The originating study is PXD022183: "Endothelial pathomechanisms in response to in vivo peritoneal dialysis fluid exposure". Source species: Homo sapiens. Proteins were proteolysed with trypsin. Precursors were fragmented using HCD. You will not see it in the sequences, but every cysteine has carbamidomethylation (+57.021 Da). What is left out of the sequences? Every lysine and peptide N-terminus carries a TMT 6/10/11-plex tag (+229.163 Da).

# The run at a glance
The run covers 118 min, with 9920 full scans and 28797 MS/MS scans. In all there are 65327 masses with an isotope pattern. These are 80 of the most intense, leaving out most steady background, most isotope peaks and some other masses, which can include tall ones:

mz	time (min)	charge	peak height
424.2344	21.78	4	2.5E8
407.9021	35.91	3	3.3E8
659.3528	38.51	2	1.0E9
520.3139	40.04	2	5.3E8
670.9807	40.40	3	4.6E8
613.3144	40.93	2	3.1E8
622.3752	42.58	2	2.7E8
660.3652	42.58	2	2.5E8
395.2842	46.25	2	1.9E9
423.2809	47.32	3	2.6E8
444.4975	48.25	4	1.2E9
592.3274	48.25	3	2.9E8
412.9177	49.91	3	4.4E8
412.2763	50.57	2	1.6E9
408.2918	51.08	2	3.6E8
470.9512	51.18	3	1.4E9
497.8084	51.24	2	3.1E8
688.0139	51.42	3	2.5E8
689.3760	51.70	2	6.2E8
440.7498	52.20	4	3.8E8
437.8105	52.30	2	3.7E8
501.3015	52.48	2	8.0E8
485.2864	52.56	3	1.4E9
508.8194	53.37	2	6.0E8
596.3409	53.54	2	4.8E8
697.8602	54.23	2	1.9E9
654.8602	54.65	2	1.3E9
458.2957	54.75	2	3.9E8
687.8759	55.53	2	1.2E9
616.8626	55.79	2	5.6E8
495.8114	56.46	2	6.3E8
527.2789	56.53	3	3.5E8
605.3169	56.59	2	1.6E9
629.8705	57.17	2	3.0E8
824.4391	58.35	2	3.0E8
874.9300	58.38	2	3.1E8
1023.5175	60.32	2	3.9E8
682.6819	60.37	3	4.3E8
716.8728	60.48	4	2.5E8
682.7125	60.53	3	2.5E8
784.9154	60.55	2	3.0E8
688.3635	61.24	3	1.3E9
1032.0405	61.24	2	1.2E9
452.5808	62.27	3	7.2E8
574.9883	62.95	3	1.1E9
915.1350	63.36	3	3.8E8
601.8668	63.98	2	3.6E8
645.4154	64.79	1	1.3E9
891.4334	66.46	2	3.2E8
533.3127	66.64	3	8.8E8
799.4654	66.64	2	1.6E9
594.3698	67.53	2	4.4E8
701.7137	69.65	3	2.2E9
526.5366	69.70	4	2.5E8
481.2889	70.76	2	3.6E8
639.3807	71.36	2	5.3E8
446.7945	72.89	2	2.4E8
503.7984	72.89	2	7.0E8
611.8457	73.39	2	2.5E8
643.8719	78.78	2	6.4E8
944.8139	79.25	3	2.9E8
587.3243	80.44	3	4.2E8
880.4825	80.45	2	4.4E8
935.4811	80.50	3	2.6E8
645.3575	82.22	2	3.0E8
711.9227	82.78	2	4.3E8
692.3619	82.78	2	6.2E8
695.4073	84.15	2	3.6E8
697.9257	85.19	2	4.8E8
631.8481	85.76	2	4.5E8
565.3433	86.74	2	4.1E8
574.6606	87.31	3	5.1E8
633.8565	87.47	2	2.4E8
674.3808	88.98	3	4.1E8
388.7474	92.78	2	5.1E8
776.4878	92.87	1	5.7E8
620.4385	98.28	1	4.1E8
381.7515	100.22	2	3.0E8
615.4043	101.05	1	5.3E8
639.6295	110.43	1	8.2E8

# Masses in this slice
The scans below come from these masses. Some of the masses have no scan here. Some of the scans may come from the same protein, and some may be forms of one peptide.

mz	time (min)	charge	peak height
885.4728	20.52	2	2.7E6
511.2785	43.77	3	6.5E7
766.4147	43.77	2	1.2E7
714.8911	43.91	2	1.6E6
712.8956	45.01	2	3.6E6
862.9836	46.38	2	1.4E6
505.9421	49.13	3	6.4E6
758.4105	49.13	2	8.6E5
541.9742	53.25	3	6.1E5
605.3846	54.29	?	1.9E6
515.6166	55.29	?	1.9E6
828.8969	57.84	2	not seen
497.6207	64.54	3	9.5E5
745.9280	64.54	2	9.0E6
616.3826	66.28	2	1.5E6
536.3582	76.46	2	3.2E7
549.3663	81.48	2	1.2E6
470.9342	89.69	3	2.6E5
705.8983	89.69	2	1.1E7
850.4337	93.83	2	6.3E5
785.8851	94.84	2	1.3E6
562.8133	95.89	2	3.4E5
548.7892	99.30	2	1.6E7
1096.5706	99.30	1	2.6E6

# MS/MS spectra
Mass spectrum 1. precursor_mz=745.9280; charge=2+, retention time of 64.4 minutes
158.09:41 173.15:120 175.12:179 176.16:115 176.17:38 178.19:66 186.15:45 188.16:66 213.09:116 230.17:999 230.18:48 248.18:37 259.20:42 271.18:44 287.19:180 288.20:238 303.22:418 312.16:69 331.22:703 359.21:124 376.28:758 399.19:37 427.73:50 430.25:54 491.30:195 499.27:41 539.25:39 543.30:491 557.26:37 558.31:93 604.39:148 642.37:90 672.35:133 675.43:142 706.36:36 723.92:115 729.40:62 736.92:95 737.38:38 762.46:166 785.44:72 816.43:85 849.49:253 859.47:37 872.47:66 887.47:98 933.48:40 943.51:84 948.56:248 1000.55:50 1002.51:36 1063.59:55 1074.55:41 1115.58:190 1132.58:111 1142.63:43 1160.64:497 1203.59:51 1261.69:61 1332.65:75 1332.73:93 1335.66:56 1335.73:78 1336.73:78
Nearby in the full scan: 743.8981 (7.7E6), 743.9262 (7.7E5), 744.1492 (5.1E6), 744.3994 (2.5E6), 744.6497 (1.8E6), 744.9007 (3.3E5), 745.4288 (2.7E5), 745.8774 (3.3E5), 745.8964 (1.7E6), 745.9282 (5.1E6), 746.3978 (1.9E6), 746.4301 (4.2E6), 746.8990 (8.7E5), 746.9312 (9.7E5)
Likeliest peptide: TPDVSSALDK
Confidence in the match: near certain, 99%
Next best: none close
Source protein: Apolipoprotein C-I (APOC1, P02654)
Fragment matches:
230.17: cleaved tag
376.28: y1
331.22: b1
1160.64: y9
543.30: b3
303.22: a1
849.49: y6
948.56: y7
491.30: y2
1115.58: b9
762.46: y5
604.39: y3
675.43: y4
213.09: internal PD
887.47: b7
736.92: parent-H2O^2
642.37: b4
816.43: b6
312.16: internal PDV
729.40: b5
1063.59: y8
1000.55: b8
1142.63: y9-H2O
399.19: internal PDVS
557.26: internal PDVSSA
859.47: a7

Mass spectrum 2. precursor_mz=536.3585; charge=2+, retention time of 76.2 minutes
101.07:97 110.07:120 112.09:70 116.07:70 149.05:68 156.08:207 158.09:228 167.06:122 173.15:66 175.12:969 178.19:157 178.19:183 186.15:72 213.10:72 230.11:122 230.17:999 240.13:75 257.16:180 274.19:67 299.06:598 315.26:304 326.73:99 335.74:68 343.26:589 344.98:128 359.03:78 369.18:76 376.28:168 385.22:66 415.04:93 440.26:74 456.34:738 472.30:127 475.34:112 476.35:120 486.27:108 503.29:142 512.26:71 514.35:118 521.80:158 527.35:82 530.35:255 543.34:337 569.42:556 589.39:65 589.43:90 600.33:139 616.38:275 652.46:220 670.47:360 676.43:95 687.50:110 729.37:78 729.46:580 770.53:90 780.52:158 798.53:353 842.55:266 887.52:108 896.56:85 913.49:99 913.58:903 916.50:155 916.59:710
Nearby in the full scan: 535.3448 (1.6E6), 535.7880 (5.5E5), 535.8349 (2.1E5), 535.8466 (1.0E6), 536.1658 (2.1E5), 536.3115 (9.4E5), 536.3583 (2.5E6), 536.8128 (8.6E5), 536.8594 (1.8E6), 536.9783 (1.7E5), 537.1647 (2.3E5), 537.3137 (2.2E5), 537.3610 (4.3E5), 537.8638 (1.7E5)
Likeliest peptide: LIITQVR
Confidence in the match: likely, 70%
Next best: LLLTQVR, long shot, 30%
Source protein: Leucine-rich PPR motif-containing protein, mitochondrial (LRPPRC, P42704) (or a close relative)
Fragment matches (best match):
230.17: cleaved tag
175.12: y1
456.34: b2
343.26: b1
729.46: y6
569.42: b3
670.47: b4
798.53: b5
315.26: a1
616.38: y5
158.09: y1-NH3
652.46: b4-H2O
257.16: y2-NH3
780.52: b5-H2O
503.29: y4
230.11: internal TQ
486.27: y4-NH3
101.07: immonium Q
770.53: a5
527.35: parent-H2O^2
112.09: immonium R-NH3
274.19: y2
385.22: y3-NH3

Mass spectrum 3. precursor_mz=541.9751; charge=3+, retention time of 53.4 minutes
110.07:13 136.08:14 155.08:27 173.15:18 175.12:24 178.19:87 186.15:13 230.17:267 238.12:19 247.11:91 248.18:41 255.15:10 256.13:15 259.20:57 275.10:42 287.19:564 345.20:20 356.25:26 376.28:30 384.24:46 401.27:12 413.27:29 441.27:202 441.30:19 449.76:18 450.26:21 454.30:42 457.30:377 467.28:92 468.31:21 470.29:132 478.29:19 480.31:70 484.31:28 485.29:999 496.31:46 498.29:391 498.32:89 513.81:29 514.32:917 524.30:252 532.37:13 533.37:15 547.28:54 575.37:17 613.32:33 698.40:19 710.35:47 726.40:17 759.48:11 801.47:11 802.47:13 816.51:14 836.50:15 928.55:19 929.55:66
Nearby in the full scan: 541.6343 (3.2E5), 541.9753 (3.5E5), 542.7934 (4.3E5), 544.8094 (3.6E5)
Likeliest peptide: DPNGLPPEAQK
Confidence in the match: very likely, 90%
Next best: none close
Source protein: Retinol-binding protein 4 (RBP4, P02753)
Fragment matches:
230.17: cleaved tag
613.32: b4
376.28: y1
345.20: b1
698.40: a5
449.76: y6^2
726.40: b5
575.37: y3
801.47: y5

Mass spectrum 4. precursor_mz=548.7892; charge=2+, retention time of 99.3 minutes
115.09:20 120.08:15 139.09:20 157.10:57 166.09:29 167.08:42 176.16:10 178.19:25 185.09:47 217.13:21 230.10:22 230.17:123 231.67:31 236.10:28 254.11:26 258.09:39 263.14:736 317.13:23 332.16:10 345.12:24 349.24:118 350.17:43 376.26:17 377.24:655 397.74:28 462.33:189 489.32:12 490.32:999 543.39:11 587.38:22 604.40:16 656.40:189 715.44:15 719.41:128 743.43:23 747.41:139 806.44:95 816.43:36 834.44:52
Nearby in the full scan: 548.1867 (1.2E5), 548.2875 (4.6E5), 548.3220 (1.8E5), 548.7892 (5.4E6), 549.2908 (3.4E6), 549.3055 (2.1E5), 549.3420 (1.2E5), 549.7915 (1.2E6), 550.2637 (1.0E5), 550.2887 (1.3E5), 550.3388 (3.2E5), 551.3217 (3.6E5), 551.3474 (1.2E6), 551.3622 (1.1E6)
Likeliest peptide: FIPCSPF
Confidence in the match: near certain, 99%
Next best: none close
Source protein: Dihydropyrimidinase-related protein 3 (DPYSL3, Q14195)
Fragment matches:
490.32: b2
263.14: y2
377.24: b1
462.33: a2
747.41: b4
719.41: a4
230.17: cleaved tag
349.24: a1
806.44: a5
157.10: internal SP-CO
834.44: b5
185.09: internal SP
350.17: y3
167.08: internal SP-H2O
258.09: internal PC
816.43: b5-H2O
166.09: y1
345.12: internal PCS
230.10: internal PC-CO
587.38: b3
120.08: immonium F
332.16: y3-H2O

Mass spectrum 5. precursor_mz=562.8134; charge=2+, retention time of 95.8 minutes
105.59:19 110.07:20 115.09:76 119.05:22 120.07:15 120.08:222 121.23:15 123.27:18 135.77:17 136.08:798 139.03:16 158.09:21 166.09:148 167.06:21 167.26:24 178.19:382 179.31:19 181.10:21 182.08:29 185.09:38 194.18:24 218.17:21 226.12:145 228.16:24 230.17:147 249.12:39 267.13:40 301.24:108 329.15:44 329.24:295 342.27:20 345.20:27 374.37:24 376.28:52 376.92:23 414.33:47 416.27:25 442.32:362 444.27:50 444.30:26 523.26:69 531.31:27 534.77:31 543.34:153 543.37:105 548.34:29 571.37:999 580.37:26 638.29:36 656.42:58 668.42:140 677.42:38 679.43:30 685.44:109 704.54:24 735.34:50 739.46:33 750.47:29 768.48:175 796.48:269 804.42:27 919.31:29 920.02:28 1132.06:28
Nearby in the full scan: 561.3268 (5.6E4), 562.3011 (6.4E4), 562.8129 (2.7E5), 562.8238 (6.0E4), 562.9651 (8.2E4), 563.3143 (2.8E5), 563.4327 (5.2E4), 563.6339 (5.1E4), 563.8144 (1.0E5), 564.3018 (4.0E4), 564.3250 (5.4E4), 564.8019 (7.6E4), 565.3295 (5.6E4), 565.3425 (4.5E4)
Likeliest peptide: VIEPQYF
Confidence in the match: very likely, 95%
Next best: none close
Source protein: Leucine-rich PPR motif-containing protein, mitochondrial (LRPPRC, P42704)
Fragment matches:
571.37: b3
136.08: immonium Y
442.32: b2
329.24: b1
796.48: b5
120.08: immonium F
768.48: a5
166.09: y1
230.17: cleaved tag
226.12: internal PQ
668.42: b4
301.24: a1
543.37: a3
414.33: a2
329.15: y2

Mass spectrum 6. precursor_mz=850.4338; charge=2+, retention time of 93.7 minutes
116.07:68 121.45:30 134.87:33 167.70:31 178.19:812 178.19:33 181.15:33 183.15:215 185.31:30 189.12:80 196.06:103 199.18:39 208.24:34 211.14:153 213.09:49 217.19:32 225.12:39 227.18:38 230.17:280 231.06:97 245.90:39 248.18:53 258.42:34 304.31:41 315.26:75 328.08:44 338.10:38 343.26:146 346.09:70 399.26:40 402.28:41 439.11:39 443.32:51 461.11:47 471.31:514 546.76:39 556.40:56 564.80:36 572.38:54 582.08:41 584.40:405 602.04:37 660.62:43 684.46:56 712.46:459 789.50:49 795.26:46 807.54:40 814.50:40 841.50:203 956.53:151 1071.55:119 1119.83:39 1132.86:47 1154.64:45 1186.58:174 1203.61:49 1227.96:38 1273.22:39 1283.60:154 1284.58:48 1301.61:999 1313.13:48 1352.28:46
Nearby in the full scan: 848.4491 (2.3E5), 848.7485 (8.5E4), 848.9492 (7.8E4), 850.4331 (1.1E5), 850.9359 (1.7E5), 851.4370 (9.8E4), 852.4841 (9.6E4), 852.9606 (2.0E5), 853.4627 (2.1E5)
Likeliest peptide: LQLQEDDDDPLIG
Confidence in the match: near certain, 99%
Next best: none close
Source protein: Bis(5'-adenosyl)-triphosphatase ENPP4 (ENPP4, Q9Y6X5)
Fragment matches:
1301.61: b9
471.31: b2
712.46: b4
584.40: b3
230.17: cleaved tag
183.15: internal PL-CO
841.50: b5
1186.58: b8
1283.60: b9-H2O
211.14: internal PL
956.53: b6
343.26: b1
1071.55: b7
231.06: internal DD
189.12: y2
315.26: a1
346.09: internal DDD
556.40: a3
684.46: a4
443.32: a2
213.09: internal DP
1284.58: b9-NH3
461.11: internal DDDD
399.26: y4
199.18: internal LI-CO
227.18: internal LI

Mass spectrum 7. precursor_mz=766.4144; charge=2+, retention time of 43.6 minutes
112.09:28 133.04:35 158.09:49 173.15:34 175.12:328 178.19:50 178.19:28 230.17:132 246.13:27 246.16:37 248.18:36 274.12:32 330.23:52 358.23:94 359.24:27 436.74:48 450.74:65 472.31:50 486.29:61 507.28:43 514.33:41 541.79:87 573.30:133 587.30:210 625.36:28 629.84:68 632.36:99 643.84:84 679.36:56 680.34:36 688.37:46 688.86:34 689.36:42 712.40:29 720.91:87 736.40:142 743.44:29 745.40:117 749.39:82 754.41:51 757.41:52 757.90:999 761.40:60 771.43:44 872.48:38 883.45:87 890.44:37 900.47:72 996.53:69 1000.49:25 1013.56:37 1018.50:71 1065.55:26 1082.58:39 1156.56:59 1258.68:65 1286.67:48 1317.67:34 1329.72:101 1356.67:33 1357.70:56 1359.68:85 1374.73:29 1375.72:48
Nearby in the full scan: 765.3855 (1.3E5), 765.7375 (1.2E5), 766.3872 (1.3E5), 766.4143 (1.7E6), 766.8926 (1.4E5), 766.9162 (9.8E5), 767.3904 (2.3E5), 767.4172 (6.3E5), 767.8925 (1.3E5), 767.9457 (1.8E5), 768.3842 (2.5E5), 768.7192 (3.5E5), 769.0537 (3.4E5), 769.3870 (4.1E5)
Likeliest peptide: QRQEELCLAR
Confidence in the match: near certain, 99%
Next best: none close
Source protein: Retinol-binding protein 4 (RBP4, P02753)
Fragment matches:
757.90: parent-NH3^2
175.12: y1
587.30: b7^2
230.17: cleaved tag
632.36: y5
358.23: b1
883.45: b5-NH3
643.84: b8^2
900.47: b5
1018.50: y8
996.53: b6-NH3
1258.68: a8
450.74: b5^2
761.40: y6
1156.56: b7-NH3
679.36: b9^2
757.41: parent-H2O^2
330.23: a1
754.41: b4-NH3
158.09: y1-NH3
1286.67: b8
771.43: b4
507.28: b6^2
514.33: b2
872.48: a5
246.16: y2
1013.56: b6
890.44: y7
133.04: immonium C(cam)
274.12: internal LC
743.44: a4
112.09: immonium R-NH3
625.36: b3-NH3
359.24: y3
246.13: internal LC-CO
1000.49: y8-H2O

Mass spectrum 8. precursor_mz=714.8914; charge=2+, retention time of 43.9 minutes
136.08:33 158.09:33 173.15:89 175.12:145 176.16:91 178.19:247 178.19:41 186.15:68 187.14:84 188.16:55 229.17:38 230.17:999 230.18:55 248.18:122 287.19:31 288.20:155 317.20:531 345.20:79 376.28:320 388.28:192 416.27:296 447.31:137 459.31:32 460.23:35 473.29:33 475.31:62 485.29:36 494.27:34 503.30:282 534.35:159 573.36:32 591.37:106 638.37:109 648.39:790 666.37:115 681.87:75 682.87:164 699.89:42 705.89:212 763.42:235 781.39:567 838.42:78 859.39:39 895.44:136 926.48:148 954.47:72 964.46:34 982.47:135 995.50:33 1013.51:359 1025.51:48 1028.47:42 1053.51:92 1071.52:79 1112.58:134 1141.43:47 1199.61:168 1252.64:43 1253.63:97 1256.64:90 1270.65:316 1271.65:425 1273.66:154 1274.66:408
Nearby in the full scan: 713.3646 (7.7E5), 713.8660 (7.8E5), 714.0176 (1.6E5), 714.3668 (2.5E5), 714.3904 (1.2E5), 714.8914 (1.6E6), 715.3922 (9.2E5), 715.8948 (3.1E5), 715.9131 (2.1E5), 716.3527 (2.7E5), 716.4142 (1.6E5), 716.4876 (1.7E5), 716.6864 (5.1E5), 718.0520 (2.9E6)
Likeliest peptide: SVSYDGGSAK
Confidence in the match: near certain, 99%
Next best: none close
Source protein: Carbonic anhydrase 3 (CA3, P07451)
Fragment matches:
230.17: cleaved tag
648.39: y5
781.39: b5
317.20: b1
1013.51: y8
376.28: y1
416.27: b2
503.30: b3
763.42: y6
705.89: parent-H2O^2
388.28: a2
534.35: y3
926.48: y7
447.31: y2
895.44: b7
982.47: b8
1112.58: y9
666.37: b4
638.37: a4
591.37: y4
1053.51: b9
838.42: b6
954.47: a8
475.31: a3
1025.51: a9
485.29: b3-H2O
964.46: b8-H2O
136.08: immonium Y
995.50: y8-H2O
573.36: y4-H2O

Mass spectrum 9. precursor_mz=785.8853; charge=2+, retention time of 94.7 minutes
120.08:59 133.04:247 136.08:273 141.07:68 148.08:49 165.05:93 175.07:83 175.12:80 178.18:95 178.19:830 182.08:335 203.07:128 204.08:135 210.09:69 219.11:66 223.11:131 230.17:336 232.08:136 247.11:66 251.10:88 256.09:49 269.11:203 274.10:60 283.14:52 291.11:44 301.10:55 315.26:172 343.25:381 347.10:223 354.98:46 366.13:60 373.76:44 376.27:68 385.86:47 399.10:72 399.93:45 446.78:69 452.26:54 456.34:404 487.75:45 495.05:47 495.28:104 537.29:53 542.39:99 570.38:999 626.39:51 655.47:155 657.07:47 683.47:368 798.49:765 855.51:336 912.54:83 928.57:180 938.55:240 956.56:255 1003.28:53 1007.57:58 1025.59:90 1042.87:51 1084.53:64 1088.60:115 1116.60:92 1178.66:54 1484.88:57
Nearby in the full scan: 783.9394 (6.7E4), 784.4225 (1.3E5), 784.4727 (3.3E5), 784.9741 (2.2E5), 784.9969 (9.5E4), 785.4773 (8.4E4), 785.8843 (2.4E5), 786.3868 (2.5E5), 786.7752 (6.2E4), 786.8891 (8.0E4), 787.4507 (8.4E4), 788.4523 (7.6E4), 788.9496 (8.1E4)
Likeliest peptide: LLNLDGTCADSY
Confidence in the match: near certain, 99%
Next best: none close
Source protein: Retinol-binding protein 4 (RBP4, P02753)
Fragment matches:
570.38: b3
798.49: b5
456.34: b2
343.25: b1
683.47: b4
230.17: cleaved tag
855.51: b6
182.08: y1
136.08: immonium Y
956.56: b7
133.04: immonium C(cam)
938.55: b7-H2O
347.10: internal CAD
269.11: y2
928.57: a7
315.26: a1
655.47: a4
232.08: internal CA
204.08: internal CA-CO
203.07: internal DS
1088.60: a8
542.39: a3
1116.60: b8
251.10: y2-H2O
175.07: internal DS-CO
366.13: y3-H2O
274.10: internal DGT
256.09: internal DGT-H2O

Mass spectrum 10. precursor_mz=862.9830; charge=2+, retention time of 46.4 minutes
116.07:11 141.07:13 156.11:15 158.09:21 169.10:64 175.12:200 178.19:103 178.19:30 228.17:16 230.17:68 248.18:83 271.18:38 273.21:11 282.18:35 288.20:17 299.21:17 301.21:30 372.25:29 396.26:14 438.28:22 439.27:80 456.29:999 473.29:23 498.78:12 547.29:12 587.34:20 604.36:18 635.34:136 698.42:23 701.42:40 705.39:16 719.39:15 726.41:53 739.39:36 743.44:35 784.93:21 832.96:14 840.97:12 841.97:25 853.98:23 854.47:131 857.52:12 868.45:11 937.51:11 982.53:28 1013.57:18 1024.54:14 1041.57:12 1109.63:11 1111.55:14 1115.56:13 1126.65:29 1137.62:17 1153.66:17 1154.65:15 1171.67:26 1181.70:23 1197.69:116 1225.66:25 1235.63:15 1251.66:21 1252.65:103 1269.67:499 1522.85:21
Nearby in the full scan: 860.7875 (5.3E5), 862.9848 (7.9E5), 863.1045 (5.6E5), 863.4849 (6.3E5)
Likeliest peptide: AATNRPNSIDPALR
Confidence in the match: near certain, 99%
Next best: none close
Source protein: Transitional endoplasmic reticulum ATPase (VCP, P55072)
Fragment matches:
456.29: y4
1269.67: b10
175.12: y1
635.34: b10^2
854.47: parent-NH3^2
1252.65: b10-NH3
439.27: y4-NH3
230.17: cleaved tag
169.10: internal PA
726.41: b5-NH3
271.18: y2-NH3
743.44: b5
282.18: internal PAL
301.21: b1
1126.65: a9
372.25: b2
982.53: y9
473.29: b3
853.98: parent-H2O^2
438.28: y4-H2O
1251.66: b10-H2O
158.09: y1-NH3
587.34: b4
1013.57: a8
288.20: y2
1137.62: b9-NH3
719.39: b12^2
1154.65: b9
1024.54: b8-NH3
1041.57: b8
273.21: a1
937.51: b7-NH3
868.45: y8-NH3

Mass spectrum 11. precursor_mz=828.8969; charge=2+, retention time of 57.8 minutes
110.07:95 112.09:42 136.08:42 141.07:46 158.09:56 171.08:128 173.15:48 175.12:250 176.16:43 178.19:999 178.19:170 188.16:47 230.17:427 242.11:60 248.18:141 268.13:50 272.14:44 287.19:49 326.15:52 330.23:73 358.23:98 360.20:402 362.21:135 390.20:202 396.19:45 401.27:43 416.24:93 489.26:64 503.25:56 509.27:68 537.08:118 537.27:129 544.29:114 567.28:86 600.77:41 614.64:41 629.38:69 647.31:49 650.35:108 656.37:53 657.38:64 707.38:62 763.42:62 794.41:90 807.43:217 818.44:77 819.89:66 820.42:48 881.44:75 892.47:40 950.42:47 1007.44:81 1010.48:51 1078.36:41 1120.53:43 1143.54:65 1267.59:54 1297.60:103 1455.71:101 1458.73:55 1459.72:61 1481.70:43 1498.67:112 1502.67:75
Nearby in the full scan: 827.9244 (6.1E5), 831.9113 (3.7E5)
Likeliest peptide: CFLGSSETADANR
Confidence in the match: near certain, 99%
Next best: none close
Source protein: Neurobeachin (NBEA, Q8NFP9) (or a close relative)
Fragment matches:
230.17: cleaved tag
360.20: y3
175.12: y1
390.20: b1
362.21: a1
537.27: b2
650.35: b3
1297.60: b10
794.41: b5
1007.44: y10
881.44: b6
509.27: a2
819.89: parent-H2O^2
707.38: b4
158.09: y1-NH3
1267.59: y12
1010.48: b7
647.31: y6
950.42: y9
272.14: y2-NH3
1120.53: y11
112.09: immonium R-NH3

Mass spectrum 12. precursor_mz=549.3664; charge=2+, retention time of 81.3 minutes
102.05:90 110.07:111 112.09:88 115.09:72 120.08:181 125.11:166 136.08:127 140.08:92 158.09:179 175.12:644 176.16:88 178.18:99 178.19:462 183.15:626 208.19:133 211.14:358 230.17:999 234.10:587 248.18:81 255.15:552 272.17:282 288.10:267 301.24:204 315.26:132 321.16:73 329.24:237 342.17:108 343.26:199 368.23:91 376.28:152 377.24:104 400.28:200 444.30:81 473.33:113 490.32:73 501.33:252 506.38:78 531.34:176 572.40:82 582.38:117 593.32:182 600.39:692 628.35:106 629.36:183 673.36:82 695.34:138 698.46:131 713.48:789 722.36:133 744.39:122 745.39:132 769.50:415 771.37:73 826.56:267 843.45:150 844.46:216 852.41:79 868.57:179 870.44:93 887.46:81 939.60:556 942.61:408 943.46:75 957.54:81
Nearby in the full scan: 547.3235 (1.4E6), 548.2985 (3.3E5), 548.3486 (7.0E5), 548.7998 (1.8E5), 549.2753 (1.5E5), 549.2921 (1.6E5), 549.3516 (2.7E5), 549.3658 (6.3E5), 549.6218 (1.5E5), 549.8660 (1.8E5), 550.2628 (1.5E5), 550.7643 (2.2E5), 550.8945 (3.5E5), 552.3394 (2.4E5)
Likeliest peptide: TGLVLLPR
Confidence in the match: very likely, 95%
Next best: none close
Source protein: Isoform 2 of Transmembrane gamma-carboxyglutamic acid protein 1 (PRRG1, O14668-2)
Fragment matches:
230.17: cleaved tag
713.48: b5
600.39: b4
175.12: y1
255.15: y2-NH3
272.17: y2
826.56: b6
501.33: b3
158.09: y1-NH3
582.38: b4-H2O
473.33: a3
368.23: y3-NH3
112.09: immonium R-NH3
572.40: a4

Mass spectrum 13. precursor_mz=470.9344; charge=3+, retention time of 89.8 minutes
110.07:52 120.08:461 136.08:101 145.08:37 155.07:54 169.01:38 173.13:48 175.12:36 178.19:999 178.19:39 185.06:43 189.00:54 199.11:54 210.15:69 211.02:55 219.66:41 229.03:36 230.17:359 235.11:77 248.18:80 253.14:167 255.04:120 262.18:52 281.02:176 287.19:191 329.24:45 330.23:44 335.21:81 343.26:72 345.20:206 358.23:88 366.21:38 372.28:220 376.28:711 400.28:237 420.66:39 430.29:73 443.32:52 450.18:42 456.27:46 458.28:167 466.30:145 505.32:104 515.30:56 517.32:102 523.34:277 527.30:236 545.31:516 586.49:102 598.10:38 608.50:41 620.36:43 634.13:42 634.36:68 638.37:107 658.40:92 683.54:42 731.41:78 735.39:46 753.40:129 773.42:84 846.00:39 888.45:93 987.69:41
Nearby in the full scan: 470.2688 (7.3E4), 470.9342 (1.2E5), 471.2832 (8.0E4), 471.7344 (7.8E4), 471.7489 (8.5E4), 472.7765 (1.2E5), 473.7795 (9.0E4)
Likeliest peptide: DLSLDDFK
Confidence in the match: near certain, 99%
Next best: none close
Source protein: Thioredoxin-dependent peroxide reductase, mitochondrial (PRDX3, P30048)
Fragment matches:
376.28: y1
545.31: b3
120.08: immonium F
230.17: cleaved tag
523.34: y2
527.30: b3-H2O
345.20: b1
458.28: b2
753.40: y4
638.37: y3
517.32: a3
888.45: b6
658.40: b4
773.42: b5
430.29: a2
262.18: y2^2
735.39: y4-H2O
620.36: y3-H2O

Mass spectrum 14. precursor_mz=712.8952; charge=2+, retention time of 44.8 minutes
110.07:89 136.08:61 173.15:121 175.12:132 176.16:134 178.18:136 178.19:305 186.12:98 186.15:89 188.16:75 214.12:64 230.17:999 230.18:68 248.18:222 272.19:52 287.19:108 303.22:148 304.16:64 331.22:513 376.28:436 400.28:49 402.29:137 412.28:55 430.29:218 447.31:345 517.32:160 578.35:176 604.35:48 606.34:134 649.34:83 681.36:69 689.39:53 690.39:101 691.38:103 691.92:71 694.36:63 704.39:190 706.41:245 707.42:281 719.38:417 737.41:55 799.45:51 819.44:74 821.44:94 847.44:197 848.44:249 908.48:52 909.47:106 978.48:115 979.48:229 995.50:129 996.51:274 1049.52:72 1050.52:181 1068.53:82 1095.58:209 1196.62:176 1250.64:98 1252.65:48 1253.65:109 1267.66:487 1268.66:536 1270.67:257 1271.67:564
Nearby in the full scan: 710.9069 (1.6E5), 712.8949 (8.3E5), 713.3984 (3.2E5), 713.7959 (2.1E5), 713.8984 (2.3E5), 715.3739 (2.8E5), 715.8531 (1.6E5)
Likeliest peptide: TVSSDQMAK
Confidence in the match: near certain, 99%
Next best: none close
Source protein: Carbonic anhydrase 3 (CA3, P07451)
Fragment matches:
230.17: cleaved tag
331.22: b1
376.28: y1
719.38: b5
447.31: y2
706.41: y4
430.29: b2
847.44: b6
578.35: y3
517.32: b3
303.22: a1
402.29: a2
995.50: y7
978.48: b7
691.38: a5
821.44: y5
819.44: a6
1049.52: b8
412.28: b2-H2O
689.39: y4-NH3
908.48: y6
604.35: b4

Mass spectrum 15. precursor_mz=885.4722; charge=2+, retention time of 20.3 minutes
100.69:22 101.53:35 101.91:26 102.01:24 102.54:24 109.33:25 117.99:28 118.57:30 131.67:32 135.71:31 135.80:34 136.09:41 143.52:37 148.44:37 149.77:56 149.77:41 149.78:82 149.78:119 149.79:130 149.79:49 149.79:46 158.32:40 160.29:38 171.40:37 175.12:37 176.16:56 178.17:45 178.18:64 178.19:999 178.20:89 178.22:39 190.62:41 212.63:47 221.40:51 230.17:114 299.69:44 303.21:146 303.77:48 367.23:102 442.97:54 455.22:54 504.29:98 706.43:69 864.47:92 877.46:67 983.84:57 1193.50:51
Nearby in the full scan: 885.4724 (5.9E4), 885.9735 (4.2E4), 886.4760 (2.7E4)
Likeliest peptide: unidentified

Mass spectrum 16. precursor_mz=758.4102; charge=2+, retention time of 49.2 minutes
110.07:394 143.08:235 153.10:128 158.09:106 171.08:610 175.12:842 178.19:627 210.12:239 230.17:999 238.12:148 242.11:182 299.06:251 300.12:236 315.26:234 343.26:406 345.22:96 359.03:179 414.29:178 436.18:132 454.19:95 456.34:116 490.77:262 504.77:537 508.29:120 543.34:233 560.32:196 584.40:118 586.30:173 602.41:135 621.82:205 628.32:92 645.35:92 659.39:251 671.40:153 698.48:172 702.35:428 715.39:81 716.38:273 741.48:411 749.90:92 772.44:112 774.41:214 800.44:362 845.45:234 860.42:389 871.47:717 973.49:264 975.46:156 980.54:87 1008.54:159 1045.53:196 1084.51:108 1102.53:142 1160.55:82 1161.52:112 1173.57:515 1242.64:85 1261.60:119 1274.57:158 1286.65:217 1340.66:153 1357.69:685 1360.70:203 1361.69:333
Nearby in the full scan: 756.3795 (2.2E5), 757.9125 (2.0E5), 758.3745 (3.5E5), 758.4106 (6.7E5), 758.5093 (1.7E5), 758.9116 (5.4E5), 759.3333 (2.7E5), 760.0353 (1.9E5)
Likeliest peptide: LAEQEAHYAVR
Confidence in the match: near certain, 99%
Next best: none close
Source protein: GTPase IMAP family member 4 (GIMAP4, Q9NUV9)
Fragment matches:
230.17: cleaved tag
175.12: y1
871.47: b6
504.77: b7^2
1173.57: y10
343.26: b1
110.07: immonium H
800.44: b5
716.38: y6
973.49: y8
315.26: a1
543.34: b3
621.82: b9^2
414.29: b2
586.30: b8^2
1008.54: b7
671.40: b4
1102.53: y9
508.29: y4
772.44: a5
1084.51: y9-H2O
158.09: y1-NH3
345.22: y3
628.32: y5-NH3
645.35: y5
749.90: parent-NH3^2
980.54: a7
1242.64: b9

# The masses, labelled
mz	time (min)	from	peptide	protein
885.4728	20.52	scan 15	unknown	-
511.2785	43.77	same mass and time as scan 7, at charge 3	QRQEELCLAR	RBP4
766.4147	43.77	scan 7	QRQEELCLAR	RBP4
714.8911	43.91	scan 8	SVSYDGGSAK	CA3
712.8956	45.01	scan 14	TVSSDQMAK	CA3
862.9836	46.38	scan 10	AATNRPNSIDPALR	VCP
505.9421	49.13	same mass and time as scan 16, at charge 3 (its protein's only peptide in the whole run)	LAEQEAHYAVR	GIMAP4 (rests on one peptide)
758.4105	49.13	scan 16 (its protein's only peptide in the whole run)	LAEQEAHYAVR	GIMAP4 (rests on one peptide)
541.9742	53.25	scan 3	DPNGLPPEAQK	RBP4
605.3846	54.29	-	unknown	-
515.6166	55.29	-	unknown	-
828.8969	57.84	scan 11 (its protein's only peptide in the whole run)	CFLGSSETADANR	NBEA (or a close relative) (rests on one peptide)
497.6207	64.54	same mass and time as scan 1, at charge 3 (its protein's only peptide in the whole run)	TPDVSSALDK	APOC1 (rests on one peptide)
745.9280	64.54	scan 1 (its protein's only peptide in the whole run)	TPDVSSALDK	APOC1 (rests on one peptide)
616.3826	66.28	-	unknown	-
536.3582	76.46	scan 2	LIITQVR (I or L uncertain)	LRPPRC (or a close relative)
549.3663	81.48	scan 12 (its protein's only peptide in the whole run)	TGLVLLPR	PRRG1 (rests on one peptide)
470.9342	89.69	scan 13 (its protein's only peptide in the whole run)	DLSLDDFK	PRDX3 (rests on one peptide)
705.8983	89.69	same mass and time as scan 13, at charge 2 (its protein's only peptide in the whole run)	DLSLDDFK	PRDX3 (rests on one peptide)
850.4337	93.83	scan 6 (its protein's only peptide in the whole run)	LQLQEDDDDPLIG	ENPP4 (rests on one peptide)
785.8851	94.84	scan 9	LLNLDGTCADSY	RBP4
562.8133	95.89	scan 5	VIEPQYF	LRPPRC
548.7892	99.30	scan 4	FIPCSPF	DPYSL3
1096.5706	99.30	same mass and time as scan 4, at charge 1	FIPCSPF	DPYSL3

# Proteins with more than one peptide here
- Scans 2 and 5: 2 peptides of Leucine-rich PPR motif-containing protein, mitochondrial (LRPPRC, P42704). These scans cover residues 1110-1116 and 1210-1216 of its 1394 residues. 1 of the peptides could also come from a close relative.
- Scans 3, 7 and 9: 3 peptides of Retinol-binding protein 4 (RBP4, P02753). These scans cover residues 140-151, 158-168 and 172-181 of its 201 residues.
- Scans 8 and 14: 2 peptides of Carbonic anhydrase 3 (CA3, P07451). These scans cover residues 48-57 and 216-224 of its 260 residues.